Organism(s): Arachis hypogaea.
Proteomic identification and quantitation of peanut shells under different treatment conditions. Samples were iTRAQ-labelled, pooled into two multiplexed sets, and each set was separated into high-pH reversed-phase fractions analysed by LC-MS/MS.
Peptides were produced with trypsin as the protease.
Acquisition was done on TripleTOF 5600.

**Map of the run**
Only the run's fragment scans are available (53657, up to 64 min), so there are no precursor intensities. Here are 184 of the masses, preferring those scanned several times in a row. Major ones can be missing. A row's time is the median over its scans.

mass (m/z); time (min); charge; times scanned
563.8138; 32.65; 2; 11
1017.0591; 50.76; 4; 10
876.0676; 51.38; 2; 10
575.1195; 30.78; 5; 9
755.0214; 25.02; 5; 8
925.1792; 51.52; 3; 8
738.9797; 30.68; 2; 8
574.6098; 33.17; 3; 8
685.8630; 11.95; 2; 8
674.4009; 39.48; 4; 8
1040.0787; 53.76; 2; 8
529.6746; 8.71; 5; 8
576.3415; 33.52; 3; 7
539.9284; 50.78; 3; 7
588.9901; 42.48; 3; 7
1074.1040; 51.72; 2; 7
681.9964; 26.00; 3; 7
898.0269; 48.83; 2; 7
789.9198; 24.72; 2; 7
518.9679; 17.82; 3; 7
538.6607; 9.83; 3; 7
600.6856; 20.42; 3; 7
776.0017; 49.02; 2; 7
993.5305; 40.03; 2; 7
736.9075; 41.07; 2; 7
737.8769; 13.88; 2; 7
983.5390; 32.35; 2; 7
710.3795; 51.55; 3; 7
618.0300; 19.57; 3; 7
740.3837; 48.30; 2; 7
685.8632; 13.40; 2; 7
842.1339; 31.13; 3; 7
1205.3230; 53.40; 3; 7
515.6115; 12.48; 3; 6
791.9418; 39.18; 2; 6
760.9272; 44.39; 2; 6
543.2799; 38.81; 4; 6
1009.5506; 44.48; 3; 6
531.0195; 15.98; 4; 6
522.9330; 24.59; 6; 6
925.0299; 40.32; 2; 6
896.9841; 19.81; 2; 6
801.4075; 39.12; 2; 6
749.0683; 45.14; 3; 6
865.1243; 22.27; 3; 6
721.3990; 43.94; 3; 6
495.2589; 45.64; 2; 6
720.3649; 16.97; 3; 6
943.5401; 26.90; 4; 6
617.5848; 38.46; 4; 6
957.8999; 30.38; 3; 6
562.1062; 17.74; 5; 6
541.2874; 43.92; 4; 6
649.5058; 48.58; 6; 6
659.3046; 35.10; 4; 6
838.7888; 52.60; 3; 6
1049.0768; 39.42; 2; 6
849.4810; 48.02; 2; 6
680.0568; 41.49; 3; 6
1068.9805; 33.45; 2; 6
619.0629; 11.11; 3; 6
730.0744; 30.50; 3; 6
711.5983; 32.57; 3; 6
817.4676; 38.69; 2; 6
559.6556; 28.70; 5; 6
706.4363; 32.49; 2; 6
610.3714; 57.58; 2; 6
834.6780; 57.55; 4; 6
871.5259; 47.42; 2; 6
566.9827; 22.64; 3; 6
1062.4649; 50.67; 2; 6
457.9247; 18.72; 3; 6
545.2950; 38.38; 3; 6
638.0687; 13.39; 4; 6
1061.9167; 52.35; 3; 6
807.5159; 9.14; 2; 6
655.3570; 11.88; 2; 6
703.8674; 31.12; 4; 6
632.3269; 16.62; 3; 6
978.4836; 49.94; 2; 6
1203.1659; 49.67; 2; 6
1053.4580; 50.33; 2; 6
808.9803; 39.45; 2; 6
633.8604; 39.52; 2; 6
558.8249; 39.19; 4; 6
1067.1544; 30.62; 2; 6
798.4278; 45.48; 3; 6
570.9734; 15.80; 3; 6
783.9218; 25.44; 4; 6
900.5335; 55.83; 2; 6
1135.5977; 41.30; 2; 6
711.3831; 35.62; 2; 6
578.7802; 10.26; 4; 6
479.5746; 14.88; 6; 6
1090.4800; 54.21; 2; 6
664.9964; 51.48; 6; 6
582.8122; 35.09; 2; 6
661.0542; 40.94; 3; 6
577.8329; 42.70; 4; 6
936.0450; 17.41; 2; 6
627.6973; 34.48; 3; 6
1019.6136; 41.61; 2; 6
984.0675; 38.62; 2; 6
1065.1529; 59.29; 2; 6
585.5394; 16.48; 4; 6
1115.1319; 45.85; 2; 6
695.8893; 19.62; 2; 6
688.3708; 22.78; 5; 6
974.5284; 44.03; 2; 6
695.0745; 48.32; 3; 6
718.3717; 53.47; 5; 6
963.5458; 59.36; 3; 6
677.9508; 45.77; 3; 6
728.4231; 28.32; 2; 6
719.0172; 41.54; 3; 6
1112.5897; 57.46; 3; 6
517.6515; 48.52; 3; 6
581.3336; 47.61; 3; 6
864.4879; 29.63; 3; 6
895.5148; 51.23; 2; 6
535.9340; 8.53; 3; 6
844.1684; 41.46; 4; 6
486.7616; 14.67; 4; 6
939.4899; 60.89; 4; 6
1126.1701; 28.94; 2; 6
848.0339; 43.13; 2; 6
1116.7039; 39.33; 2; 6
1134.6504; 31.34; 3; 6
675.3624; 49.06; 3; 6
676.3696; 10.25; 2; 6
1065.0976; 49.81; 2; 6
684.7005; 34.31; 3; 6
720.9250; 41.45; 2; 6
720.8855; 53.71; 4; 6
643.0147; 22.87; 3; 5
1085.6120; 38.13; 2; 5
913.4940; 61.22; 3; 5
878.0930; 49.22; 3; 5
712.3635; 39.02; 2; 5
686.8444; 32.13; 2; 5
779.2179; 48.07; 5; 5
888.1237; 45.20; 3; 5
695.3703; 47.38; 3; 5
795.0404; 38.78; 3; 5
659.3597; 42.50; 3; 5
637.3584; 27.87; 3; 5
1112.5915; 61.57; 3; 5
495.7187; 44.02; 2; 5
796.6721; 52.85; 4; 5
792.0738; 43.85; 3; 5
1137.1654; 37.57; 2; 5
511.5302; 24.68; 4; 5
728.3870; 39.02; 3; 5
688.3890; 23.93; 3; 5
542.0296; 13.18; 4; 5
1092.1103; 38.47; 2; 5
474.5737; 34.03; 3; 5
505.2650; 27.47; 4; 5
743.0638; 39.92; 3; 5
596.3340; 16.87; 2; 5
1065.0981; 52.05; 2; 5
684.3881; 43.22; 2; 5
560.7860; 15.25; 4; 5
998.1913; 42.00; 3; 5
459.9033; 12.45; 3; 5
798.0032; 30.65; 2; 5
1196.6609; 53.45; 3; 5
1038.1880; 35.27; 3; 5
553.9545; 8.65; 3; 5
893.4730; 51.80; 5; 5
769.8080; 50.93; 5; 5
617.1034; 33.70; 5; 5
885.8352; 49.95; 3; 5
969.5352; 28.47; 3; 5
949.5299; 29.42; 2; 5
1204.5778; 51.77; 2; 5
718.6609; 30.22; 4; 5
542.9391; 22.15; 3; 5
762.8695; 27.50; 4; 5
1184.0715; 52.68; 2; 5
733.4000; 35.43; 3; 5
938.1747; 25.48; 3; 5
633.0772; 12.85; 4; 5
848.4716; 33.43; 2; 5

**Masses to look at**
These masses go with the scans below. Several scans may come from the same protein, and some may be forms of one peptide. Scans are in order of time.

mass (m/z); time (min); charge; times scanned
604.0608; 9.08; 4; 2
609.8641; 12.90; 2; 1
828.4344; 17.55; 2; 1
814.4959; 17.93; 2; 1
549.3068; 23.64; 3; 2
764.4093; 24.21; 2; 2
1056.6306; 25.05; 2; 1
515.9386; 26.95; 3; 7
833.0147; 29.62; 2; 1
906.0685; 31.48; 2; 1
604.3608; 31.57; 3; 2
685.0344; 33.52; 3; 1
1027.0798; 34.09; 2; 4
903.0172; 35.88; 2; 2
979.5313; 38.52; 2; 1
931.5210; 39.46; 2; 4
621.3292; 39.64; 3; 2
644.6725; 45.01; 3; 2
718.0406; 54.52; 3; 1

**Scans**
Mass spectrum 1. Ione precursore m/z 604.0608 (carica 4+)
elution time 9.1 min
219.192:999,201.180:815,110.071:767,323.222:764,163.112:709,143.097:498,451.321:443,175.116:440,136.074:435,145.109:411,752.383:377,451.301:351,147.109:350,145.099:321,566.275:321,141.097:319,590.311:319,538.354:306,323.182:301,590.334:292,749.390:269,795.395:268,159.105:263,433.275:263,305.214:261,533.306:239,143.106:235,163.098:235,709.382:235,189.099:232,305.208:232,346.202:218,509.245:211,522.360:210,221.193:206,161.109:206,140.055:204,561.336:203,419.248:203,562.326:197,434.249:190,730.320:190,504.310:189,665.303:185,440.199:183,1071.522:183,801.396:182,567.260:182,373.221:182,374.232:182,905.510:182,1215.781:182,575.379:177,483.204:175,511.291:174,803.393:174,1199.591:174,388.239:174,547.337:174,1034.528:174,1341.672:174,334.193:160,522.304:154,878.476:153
Best hit: no confident match

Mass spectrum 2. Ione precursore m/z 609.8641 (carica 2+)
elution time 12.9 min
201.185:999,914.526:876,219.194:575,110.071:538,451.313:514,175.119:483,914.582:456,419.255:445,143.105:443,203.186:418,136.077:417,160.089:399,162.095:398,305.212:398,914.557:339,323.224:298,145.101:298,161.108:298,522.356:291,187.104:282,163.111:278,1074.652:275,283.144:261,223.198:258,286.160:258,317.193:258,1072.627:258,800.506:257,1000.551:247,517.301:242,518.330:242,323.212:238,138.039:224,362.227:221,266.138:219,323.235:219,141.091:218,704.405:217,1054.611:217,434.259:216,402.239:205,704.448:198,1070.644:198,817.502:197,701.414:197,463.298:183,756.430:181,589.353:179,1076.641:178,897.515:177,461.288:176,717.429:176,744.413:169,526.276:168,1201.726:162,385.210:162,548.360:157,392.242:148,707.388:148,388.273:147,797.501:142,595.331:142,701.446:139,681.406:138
Best hit: (+304.21)-NVSVLVQR
Conf.: 0.25
Could also be: anything else - 0.75
Annotated peaks: 175.119 y1, 419.255 b1, 305.212 intact tag, 800.506 y7, 518.330 b2, 402.239 y3, 817.502 b5, 392.242 y7-NH3++

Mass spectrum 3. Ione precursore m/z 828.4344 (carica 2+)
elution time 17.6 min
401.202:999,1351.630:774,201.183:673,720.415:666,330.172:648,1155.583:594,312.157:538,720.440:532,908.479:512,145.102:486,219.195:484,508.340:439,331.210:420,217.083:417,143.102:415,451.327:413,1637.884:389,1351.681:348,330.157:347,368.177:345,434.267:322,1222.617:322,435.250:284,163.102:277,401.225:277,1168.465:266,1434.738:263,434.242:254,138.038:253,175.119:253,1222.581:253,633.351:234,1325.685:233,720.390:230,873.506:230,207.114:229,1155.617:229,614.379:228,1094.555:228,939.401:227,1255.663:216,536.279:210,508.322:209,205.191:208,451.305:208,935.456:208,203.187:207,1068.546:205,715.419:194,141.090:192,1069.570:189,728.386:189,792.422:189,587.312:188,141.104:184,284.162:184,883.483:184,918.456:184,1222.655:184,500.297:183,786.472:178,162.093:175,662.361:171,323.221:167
Best hit: (+304.21)-EQADSLTFEGVR
Conf.: 0.90
Annotated peaks: 908.479 y8, 331.210 y3, 1222.617 y11, 175.119 y1, 633.351 b3, 1094.555 y10

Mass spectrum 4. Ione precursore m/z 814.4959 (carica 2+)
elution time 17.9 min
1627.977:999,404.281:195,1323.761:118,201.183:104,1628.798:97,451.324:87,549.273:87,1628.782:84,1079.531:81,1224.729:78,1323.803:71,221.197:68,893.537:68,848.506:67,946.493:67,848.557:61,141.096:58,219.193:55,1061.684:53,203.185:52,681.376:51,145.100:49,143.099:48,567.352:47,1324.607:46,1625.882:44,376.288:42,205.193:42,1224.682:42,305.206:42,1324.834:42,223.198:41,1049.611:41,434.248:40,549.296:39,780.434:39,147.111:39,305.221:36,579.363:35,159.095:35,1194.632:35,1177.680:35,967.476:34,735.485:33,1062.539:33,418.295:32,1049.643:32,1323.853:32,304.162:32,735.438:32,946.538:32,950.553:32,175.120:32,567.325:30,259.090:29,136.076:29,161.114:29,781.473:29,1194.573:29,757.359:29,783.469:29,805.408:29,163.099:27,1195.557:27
Best hit: (+304.21)-VYGGVIGVQK(+304.21)
Conf.: 0.99
Annotated peaks: 404.281 b1, 451.324 y1, 1224.729 y9, 893.537 b6, 848.557 y5, 681.376 b4, 567.352 b2, 376.288 a1, 1177.680 b9, 1049.643 b8, 950.553 b7, 136.076 imm. Y

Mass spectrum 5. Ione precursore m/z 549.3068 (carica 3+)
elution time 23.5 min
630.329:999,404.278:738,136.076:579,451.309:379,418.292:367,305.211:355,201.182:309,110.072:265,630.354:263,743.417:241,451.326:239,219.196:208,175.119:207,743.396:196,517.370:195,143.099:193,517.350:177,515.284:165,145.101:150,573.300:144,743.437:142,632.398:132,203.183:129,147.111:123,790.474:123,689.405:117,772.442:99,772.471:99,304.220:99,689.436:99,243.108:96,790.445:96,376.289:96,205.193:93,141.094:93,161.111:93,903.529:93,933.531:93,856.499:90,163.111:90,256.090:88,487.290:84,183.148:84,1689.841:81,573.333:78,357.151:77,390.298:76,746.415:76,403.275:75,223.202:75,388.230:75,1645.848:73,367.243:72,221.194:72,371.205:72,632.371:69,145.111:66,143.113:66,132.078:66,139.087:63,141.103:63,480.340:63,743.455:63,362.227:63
Best hit: (+304.21)-VLNGSQLGGQNVR
Conf.: 0.99
Annotated peaks: 630.329 y6, 404.278 b1, 305.211 intact tag, 743.417 y7, 175.119 y1, 517.370 b2, 573.300 y5, 243.108 int GGQ, 376.289 a1, 903.529 b6, 357.151 int GGQN, 388.230 y3, 371.205 y3-NH3

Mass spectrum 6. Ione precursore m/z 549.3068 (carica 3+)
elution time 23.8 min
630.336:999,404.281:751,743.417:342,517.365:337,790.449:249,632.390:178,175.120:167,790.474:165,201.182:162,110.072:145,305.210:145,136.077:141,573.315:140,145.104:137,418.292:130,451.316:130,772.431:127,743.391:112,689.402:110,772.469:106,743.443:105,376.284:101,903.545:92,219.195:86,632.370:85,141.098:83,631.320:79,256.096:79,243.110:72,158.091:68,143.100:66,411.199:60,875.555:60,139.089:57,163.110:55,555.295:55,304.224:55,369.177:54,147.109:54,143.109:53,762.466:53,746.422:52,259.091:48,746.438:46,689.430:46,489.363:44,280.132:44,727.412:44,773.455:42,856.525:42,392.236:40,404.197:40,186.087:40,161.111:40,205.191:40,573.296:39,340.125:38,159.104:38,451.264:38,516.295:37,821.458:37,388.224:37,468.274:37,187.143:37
Same precursor as scan 5 and at about the same time. The peaks in common include that scan's b1, b2, y1, y3, y6 and y7.
Best hit: (+304.21)-VLNGSQLGGQNVR
Conf.: 0.99
Annotated peaks: 630.336 y6, 404.281 b1, 743.417 y7, 517.365 b2, 175.120 y1, 573.315 y5, 376.284 a1, 243.110 int QN, 158.091 y1-NH3, 489.363 a2, 186.087 int GQ, 516.295 y4, 388.224 y3

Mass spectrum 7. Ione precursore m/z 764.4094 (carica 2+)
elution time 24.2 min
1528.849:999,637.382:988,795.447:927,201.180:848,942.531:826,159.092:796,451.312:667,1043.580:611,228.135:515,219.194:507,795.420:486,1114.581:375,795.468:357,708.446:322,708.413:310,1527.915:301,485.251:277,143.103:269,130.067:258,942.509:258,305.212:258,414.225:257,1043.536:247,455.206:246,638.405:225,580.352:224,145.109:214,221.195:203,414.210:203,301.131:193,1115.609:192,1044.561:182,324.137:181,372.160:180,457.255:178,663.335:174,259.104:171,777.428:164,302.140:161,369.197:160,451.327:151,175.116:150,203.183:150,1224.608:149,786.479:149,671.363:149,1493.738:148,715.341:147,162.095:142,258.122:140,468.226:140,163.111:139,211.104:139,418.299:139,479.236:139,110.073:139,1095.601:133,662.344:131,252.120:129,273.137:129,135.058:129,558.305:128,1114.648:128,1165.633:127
Best hit: LNWATFSAGEK(+304.21)
Conf.: 0.99
Annotated peaks: 637.382 y3, 795.447 y5, 159.092 imm. W, 451.312 y1, 1043.580 y7, 228.135 b2, 1114.581 y8, 708.413 y4, 485.251 b4, 942.509 y6, 305.212 intact tag, 580.352 y2, 414.210 b3, 457.255 a4, 777.428 y5-H2O, 715.341 b6-H2O, 468.226 b4-NH3, 211.104 b2-NH3

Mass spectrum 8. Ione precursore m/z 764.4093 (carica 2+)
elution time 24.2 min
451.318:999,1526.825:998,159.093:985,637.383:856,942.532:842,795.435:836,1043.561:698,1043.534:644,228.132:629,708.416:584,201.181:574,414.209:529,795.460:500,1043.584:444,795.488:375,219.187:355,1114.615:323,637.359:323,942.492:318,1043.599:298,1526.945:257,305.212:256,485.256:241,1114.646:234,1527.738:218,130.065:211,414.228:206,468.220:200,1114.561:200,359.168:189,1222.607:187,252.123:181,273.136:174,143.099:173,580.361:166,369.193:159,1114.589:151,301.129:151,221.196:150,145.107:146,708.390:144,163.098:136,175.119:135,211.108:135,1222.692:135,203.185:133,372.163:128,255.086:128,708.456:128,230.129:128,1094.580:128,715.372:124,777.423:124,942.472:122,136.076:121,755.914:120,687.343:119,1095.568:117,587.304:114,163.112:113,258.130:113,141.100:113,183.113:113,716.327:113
The same precursor as scan 7 and at about the same time. Shared peaks include that scan's b3, b4, y1, y2, y3, y4, y5 and y7.
Best hit: LNWATFSAGEK(+304.21)
Conf.: 0.99
Annotated peaks: 451.318 y1, 159.093 imm. W, 637.383 y3, 942.532 y6, 1043.561 y7, 228.132 b2, 708.416 y4, 414.209 b3, 795.460 y5, 1114.615 y8, 305.212 intact tag, 485.256 b4, 468.220 b4-NH3, 273.136 int NW-CO, 580.361 y2, 301.129 int NW, 211.108 b2-NH3, 716.327 b6-NH3

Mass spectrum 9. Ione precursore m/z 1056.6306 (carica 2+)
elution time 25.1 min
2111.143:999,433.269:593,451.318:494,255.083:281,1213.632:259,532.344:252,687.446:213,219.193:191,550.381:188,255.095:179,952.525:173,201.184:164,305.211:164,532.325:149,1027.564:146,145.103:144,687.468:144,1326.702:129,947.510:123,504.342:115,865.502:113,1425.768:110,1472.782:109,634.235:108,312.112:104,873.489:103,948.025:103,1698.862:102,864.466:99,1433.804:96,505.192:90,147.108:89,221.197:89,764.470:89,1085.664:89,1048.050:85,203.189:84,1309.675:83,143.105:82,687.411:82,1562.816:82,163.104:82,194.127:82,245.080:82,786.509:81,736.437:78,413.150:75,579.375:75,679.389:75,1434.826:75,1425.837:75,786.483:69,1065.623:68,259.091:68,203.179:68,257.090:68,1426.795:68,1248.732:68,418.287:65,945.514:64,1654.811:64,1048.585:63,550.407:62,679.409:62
Best hit: (+304.21)-QVFGQYGELVHVK(+304.21)
Conf.: 0.99
Annotated peaks: 433.269 b1, 451.318 y1, 1213.632 b8, 532.344 b2, 687.446 y3, 550.381 y2, 305.211 intact tag, 1027.564 b6, 1326.702 b9, 504.342 a2, 1425.768 b10, 1433.804 y10, 1085.664 y7, 1309.675 b9-NH3, 1562.816 b11, 786.509 y4, 736.437 b4, 1248.732 y8, 679.409 b3

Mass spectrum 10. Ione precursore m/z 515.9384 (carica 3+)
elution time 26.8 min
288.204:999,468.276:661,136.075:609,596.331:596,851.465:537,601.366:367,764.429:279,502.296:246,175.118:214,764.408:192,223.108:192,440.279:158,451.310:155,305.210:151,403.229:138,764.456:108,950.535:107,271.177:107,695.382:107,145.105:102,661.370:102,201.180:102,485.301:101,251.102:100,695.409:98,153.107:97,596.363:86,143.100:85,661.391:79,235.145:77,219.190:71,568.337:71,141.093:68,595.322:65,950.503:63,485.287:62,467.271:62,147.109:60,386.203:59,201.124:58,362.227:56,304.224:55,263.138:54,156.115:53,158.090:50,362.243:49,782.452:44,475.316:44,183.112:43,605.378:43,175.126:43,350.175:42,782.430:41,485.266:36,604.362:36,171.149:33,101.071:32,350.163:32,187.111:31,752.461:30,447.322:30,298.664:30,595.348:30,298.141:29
Best hit: (+304.21)-SGFVYVWDIR
Conf.: 0.55
Could also be: (+304.21)-SGFVYWVDIR - 0.05; anything else - 0.40
Two adjacent residues could be the other way round.
Annotated peaks under the best match: 288.204 y2, 136.075 imm. Y, 596.331 b3, 175.118 y1, 305.210 intact tag, 403.229 y3, 271.177 y2-NH3, 695.409 b4, 568.337 a3, 950.503 y7, 386.203 y3-NH3, 158.090 y1-NH3

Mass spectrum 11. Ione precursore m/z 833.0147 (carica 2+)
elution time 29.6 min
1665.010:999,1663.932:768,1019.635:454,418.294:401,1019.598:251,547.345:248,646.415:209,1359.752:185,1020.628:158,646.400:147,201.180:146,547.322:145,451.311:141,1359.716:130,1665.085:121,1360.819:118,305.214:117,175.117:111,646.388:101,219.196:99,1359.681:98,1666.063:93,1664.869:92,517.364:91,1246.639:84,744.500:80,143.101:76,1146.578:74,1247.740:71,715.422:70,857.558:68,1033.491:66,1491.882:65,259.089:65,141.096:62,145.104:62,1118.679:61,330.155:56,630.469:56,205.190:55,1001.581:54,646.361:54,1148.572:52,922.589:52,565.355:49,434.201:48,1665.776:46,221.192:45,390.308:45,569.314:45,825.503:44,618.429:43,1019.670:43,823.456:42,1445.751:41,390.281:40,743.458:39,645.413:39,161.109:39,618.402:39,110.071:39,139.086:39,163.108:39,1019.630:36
Best hit: (+304.21)-IEVPPFINK(+304.21)
Conf.: 0.99
Annotated peaks: 1665.010 p, 418.294 b1, 547.345 b2, 646.415 b3, 451.311 y1, 1247.740 y8, 1118.679 y7, 565.355 y2, 390.308 a1, 825.503 y4, 743.458 b4, 618.402 a3, 1019.630 y6

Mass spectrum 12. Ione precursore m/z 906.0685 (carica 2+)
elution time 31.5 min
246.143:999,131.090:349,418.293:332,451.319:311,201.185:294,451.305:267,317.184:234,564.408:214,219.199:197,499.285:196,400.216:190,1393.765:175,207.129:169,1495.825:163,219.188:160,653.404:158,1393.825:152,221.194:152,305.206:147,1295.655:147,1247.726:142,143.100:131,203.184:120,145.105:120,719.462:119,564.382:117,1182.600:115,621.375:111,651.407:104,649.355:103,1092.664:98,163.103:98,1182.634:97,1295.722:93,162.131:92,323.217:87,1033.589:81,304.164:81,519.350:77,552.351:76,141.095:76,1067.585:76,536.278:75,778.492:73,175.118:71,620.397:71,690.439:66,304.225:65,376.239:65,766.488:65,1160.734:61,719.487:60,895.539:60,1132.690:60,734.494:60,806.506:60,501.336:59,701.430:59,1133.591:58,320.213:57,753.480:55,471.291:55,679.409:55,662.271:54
Best hit: (+304.21)-ITTVSQVVDLK(+304.21)
Conf.: 0.99
Annotated peaks: 418.293 b1, 451.319 y1, 564.408 y2, 1393.825 y10, 1247.726 b9, 719.462 b4, 1092.664 y7, 519.350 b2, 778.492 y4, 620.397 b3, 1132.690 b8, 806.506 b5, 501.336 b2-H2O

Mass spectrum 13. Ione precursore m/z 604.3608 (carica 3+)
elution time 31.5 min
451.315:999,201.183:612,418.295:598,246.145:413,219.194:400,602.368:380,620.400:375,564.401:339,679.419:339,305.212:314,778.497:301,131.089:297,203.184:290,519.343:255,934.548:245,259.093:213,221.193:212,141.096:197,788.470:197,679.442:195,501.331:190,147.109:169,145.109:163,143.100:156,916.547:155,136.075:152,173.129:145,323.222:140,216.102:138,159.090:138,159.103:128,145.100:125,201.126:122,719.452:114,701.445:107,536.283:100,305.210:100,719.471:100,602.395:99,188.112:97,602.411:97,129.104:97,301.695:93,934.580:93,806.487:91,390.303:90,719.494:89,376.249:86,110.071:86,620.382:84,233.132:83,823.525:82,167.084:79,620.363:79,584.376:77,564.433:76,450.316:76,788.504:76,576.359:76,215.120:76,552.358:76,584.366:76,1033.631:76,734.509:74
Same neutral mass as scan 12, in a different charge state and at about the same time. Recurring here: that scan's b1, b2, b3, b4, b5, y1, y2 and y4.
Best hit: (+304.21)-ITTVSQVVDLK(+304.21)
Conf.: 0.99
Annotated peaks: 451.315 y1, 418.295 b1, 620.400 b3, 564.401 y2, 679.419 y3, 305.212 intact tag, 778.497 y4, 519.343 b2, 934.548 b6, 788.470 b5-H2O, 501.331 b2-H2O, 916.547 b6-H2O, 719.452 b4, 701.445 b4-H2O, 806.487 b5, 390.303 a1, 1033.631 b7

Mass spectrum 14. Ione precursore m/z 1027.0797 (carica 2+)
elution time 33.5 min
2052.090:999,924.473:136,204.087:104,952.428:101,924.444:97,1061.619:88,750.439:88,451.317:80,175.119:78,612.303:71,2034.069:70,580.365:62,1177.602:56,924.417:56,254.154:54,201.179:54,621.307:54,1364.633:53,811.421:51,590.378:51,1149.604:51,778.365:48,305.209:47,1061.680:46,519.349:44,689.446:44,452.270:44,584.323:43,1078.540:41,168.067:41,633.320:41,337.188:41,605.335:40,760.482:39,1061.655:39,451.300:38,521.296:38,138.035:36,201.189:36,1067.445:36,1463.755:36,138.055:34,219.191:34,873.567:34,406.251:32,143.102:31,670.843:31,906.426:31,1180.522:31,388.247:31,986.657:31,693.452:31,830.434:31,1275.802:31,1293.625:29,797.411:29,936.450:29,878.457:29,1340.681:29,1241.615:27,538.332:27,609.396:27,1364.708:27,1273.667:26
Best hit: (+304.21)-TLAVALIDSSSSNVTDR
Conf.: 0.99
Annotated peaks: 952.428 y9, 175.119 y1, 590.378 b3, 778.365 y7, 305.209 intact tag, 519.349 b2, 689.446 b4, 760.482 b5, 1067.445 y10, 873.567 b6, 1180.522 y11, 986.657 b7, 1293.625 y12

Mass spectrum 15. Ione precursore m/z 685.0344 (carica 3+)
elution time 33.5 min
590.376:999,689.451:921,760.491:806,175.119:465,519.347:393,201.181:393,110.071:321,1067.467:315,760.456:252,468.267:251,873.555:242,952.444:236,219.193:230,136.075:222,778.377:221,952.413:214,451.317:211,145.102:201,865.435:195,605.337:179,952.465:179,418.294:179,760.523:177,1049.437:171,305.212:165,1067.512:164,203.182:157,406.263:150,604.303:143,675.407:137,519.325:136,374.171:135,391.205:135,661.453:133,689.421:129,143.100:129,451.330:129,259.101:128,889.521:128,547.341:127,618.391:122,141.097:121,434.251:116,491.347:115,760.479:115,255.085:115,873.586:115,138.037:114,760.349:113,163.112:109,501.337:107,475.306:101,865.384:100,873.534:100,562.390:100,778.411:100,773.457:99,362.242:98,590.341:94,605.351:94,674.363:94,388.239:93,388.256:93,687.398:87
The same neutral mass as scan 14, at another charge and at about the same time. Shared peaks include scan 14's b3, b4, b5, b6, y1, y7, y9 and y10.
Best hit: (+304.21)-TLAVALIDSSSSNVTDR
Conf.: 0.99
Annotated peaks: 590.376 b3, 689.451 b4, 760.491 b5, 175.119 y1, 519.347 b2, 1067.467 y10, 952.444 y9, 778.377 y7, 1049.437 y10-H2O, 305.212 intact tag, 406.263 b1, 604.303 y5, 374.171 y3-NH3, 491.347 a2, 873.586 b6, 760.349 y7-H2O, 501.337 b2-H2O, 865.384 y8, 562.390 a3

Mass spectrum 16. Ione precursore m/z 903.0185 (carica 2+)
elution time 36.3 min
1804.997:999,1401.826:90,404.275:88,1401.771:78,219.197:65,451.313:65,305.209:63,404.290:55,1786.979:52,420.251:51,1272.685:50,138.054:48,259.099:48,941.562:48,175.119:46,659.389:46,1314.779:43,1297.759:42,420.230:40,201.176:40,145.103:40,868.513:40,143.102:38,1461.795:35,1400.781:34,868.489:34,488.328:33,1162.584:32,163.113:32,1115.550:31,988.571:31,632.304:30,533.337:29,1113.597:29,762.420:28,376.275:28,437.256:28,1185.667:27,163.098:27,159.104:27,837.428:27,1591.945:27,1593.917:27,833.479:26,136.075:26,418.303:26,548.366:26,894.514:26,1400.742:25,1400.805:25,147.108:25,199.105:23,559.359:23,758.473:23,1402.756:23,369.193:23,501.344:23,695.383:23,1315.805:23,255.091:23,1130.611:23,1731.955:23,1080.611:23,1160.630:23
Best hit: (+304.21)-DLSAAAQLGDLSALR
Conf.: 0.65
Could also be: anything else - 0.35
Annotated peaks: 1272.685 y13, 175.119 y1, 762.420 b5, 1185.667 y12, 833.479 b6, 559.359 y5

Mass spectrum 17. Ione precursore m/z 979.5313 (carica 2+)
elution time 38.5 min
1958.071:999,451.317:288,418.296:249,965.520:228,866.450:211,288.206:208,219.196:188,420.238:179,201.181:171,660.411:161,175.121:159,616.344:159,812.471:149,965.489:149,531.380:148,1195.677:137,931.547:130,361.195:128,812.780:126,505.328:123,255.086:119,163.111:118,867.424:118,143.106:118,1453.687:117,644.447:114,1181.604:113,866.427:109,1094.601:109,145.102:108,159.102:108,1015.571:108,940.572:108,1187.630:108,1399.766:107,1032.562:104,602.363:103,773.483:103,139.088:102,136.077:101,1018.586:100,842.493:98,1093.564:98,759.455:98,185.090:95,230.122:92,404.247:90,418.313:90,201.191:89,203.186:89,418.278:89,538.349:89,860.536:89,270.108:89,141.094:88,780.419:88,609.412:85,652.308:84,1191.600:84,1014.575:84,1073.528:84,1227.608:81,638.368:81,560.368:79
Best hit: (+304.21)-ISYEEFATMMK(+304.21)
Conf.: 0.90
Annotated peaks: 451.317 y1, 418.296 b1, 505.328 b2, 1453.687 y9, 1032.562 y6, 136.077 imm. Y, 1073.528 b6, 1227.608 b8-H2O

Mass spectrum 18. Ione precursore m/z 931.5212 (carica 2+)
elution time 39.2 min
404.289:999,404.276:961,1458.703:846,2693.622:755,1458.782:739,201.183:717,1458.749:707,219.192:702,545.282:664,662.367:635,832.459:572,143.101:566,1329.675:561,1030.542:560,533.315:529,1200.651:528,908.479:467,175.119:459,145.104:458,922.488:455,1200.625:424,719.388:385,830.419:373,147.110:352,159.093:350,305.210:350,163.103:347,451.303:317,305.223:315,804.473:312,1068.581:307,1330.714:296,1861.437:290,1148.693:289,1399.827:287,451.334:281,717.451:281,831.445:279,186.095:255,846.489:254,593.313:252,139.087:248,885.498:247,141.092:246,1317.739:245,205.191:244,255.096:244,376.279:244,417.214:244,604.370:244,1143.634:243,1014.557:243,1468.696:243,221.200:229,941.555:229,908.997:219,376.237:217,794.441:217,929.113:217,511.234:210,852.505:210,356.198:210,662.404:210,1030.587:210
Best hit: (+304.21)-VEEGLVTWVQQNR
Conf.: 0.99
Annotated peaks: 404.276 b1, 1458.749 y12, 545.282 y4, 662.367 b3, 832.459 b5, 1329.675 y11, 1030.542 y8, 533.315 b2, 1200.651 y10, 175.119 y1, 922.488 p-H2O++, 719.388 b4, 830.419 y6, 159.093 imm. W, 305.210 intact tag, 804.473 a5, 1317.739 b9, 376.279 a1, 417.214 y3, 1143.634 y9

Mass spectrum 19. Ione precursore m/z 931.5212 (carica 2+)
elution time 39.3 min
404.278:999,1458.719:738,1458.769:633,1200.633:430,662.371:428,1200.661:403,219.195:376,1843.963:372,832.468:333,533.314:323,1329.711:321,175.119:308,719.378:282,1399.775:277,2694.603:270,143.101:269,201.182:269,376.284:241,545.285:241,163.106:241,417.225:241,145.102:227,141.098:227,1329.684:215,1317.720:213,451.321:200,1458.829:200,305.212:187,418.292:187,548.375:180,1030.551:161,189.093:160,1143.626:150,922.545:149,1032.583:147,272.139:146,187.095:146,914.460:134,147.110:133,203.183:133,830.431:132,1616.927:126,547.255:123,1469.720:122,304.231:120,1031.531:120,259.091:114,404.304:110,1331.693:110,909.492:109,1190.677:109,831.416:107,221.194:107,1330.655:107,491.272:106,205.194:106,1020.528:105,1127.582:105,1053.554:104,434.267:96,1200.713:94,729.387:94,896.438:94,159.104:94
The same precursor as scan 18 and at about the same time. The peaks in common include that scan's y1, y4, y6, y8, y9, y10, y11 and y12.
Best hit: (+304.21)-VEEGLVTWVQQNR
Conf.: 0.99
Annotated peaks: 404.278 b1, 1458.719 y12, 662.371 b3, 1200.661 y10, 832.468 b5, 533.314 b2, 175.119 y1, 719.378 b4, 376.284 a1, 545.285 y4, 417.225 y3, 1329.684 y11, 1317.720 b9, 305.212 intact tag, 1030.551 y8, 1143.626 y9, 1032.583 b7, 272.139 y2-NH3, 914.460 y7-NH3, 830.431 y6, 259.091 int EE

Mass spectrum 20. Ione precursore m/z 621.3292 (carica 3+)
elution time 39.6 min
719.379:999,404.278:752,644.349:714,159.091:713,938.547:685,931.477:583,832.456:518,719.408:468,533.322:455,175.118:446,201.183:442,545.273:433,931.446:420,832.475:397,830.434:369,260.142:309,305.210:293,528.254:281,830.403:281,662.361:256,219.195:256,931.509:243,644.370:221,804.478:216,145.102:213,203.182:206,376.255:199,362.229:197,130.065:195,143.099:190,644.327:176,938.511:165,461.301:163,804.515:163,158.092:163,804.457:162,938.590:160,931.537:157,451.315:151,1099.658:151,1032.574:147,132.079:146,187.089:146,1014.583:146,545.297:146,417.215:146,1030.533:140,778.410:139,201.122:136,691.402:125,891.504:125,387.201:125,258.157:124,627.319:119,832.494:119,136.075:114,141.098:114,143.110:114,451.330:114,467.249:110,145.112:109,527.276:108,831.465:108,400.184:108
Same neutral mass as scan 18, at another charge and at about the same time. Shared peaks include that scan's b3, b4, b5, y1, y3, y4, y6 and y8.
Best hit: (+304.21)-VEEGLVTWVQQNR
Conf.: 0.99
Annotated peaks: 719.379 b4, 404.278 b1, 644.349 y5, 159.091 imm. W, 931.477 y7, 533.322 b2, 175.118 y1, 545.273 y4, 832.475 b5, 830.434 y6, 305.210 intact tag, 528.254 y4-NH3, 662.361 b3, 158.092 y1-NH3, 931.537 b6, 1032.574 b7, 1014.583 b7-H2O, 417.215 y3, 1030.533 y8, 201.122 int VT, 387.201 int VTW, 627.319 y5-NH3, 400.184 y3-NH3

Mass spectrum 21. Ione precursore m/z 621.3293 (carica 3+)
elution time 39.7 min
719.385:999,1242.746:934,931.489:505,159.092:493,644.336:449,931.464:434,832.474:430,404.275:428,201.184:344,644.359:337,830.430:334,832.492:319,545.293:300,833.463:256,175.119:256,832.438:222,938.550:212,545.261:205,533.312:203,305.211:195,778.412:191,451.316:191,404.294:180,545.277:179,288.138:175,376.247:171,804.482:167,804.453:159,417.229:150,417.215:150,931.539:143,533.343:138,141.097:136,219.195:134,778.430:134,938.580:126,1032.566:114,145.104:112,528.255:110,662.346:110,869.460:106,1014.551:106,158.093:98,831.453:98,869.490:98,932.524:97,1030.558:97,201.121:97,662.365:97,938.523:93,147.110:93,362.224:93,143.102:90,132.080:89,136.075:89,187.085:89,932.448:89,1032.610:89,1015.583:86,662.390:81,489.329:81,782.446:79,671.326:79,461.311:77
Same precursor as scan 20 and at about the same time. The peaks in common include that scan's b5, b6, y1, y3, y4, y5, y6 and y7.
Best hit: (+304.21)-VEEGLVTWVQQNR
Conf.: 0.99
Annotated peaks: 719.385 b4, 159.092 imm. W, 644.336 y5, 931.464 y7, 832.474 b5, 404.275 b1, 644.359 b3-H2O, 830.430 y6, 175.119 y1, 305.211 intact tag, 545.277 y4, 417.215 y3, 931.539 b6, 528.255 y4-NH3, 158.093 y1-NH3, 1030.558 y8, 662.365 b3

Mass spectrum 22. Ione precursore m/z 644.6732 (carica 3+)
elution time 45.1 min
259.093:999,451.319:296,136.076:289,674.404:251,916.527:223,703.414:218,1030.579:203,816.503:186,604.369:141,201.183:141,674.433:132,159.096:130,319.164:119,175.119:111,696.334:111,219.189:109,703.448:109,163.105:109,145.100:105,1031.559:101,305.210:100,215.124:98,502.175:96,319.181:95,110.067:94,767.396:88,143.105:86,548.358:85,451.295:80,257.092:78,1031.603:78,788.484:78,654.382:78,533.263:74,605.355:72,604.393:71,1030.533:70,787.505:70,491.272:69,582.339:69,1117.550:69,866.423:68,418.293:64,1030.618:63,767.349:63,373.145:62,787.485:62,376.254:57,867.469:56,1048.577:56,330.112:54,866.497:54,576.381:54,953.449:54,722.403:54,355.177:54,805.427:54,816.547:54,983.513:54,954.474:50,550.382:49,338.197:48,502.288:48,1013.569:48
Best hit: (+304.21)-EGLVIYSVAYVDGSR
Conf.: 0.90
Annotated peaks: 136.076 imm. Y, 703.414 b4, 816.503 b5, 604.369 b3, 319.164 y3, 175.119 y1, 696.334 y6, 305.210 intact tag, 533.263 y5, 491.272 b2, 866.423 y8, 767.349 y7, 1048.577 b7-H2O, 953.449 y9

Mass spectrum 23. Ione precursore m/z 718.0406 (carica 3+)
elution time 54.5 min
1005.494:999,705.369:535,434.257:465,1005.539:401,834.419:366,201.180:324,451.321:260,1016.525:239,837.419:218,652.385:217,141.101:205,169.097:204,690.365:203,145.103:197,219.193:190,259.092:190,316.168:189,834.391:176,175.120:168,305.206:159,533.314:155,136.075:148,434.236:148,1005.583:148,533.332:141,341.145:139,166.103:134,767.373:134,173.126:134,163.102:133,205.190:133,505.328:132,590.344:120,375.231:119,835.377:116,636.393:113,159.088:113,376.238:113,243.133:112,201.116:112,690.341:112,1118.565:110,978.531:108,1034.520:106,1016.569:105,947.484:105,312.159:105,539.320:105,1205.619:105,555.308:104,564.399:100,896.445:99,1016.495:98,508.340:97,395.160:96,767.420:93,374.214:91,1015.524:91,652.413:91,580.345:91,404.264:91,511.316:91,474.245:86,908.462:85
Best hit: (+304.21)-EVGDEISIPAFWESIR
Conf.: 0.99
Annotated peaks: 705.369 b4, 434.257 b1, 834.419 b5, 1016.525 b7-H2O, 837.419 y6, 690.365 y5, 175.120 y1, 533.332 b2, 505.328 a2, 590.344 b3, 375.231 y3, 1034.520 b7, 947.484 b6, 1205.619 y10, 908.462 y7

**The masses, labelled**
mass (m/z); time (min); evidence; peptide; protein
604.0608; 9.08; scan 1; no label; -
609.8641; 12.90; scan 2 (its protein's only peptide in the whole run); (+304.21)-NVSVLVQR (only a guess); Uncharacterized protein (A0A445AWS5), if the peptide is right (rests on one peptide)
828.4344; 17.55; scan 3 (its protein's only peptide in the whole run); (+304.21)-EQADSLTFEGVR; DEK-C domain-containing protein (A0A444X460) (rests on one peptide)
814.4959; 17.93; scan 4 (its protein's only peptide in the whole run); (+304.21)-VYGGVIGVQK(+304.21); COP9 signalosome complex subunit 6 (A0A444XBF1) (rests on one peptide)
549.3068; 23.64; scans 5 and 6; (+304.21)-VLNGSQLGGQNVR; RRM domain-containing protein (A0A444ZCM0)
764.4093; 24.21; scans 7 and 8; LNWATFSAGEK(+304.21); RRM domain-containing protein (A0A444ZCM0)
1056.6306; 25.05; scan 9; (+304.21)-QVFGQYGELVHVK(+304.21); RRM domain-containing protein (A0A444ZCM0)
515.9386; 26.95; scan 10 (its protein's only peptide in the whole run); (+304.21)-SGFVYVWDIR (uncertain); Uncharacterized protein (A0A445E418), if the peptide is right (rests on one peptide)
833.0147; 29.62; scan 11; (+304.21)-IEVPPFINK(+304.21); Metalloenzyme domain-containing protein (A0A445DAY3)
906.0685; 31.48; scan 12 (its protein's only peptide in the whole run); (+304.21)-ITTVSQVVDLK(+304.21); Bark agglutinin (A0A444XRS0) (rests on one peptide)
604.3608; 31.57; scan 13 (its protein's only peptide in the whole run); (+304.21)-ITTVSQVVDLK(+304.21); Bark agglutinin (A0A444XRS0) (rests on one peptide)
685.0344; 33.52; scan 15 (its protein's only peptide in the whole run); (+304.21)-TLAVALIDSSSSNVTDR; Protein ROOT HAIR DEFECTIVE 3 homolog (A0A444XDZ6) (rests on one peptide)
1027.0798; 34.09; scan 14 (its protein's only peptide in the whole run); (+304.21)-TLAVALIDSSSSNVTDR; Protein ROOT HAIR DEFECTIVE 3 homolog (A0A444XDZ6) (rests on one peptide)
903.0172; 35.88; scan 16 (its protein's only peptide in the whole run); (+304.21)-DLSAAAQLGDLSALR (uncertain); Uncharacterized protein (A0A445E742), if the peptide is right (rests on one peptide)
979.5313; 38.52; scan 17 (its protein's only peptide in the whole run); (+304.21)-ISYEEFATMMK(+304.21); non-specific serine/threonine protein kinase (A0A444YHJ7) (rests on one peptide)
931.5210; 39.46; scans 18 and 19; (+304.21)-VEEGLVTWVQQNR; Amine oxidase (A0A444Z768)
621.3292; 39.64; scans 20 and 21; (+304.21)-VEEGLVTWVQQNR; Amine oxidase (A0A444Z768)
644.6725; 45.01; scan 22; (+304.21)-EGLVIYSVAYVDGSR; a variant or close relative of Amine oxidase (A0A444Z768)
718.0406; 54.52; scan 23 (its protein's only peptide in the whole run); (+304.21)-EVGDEISIPAFWESIR; Uncharacterized protein (A0A444ZVZ3) (rests on one peptide)

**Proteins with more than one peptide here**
- Scans 5, 6, 7, 8 and 9: 3 peptides of RRM domain-containing protein (Ahy_B04g069425, A0A444ZCM0). These scans cover residues 148-158, 315-327 and 351-363 of its 437 residues.
- Scans 18, 19, 20, 21 and 22: 2 peptides of Amine oxidase (Ahy_B05g078475, A0A444Z768) or of its close relatives.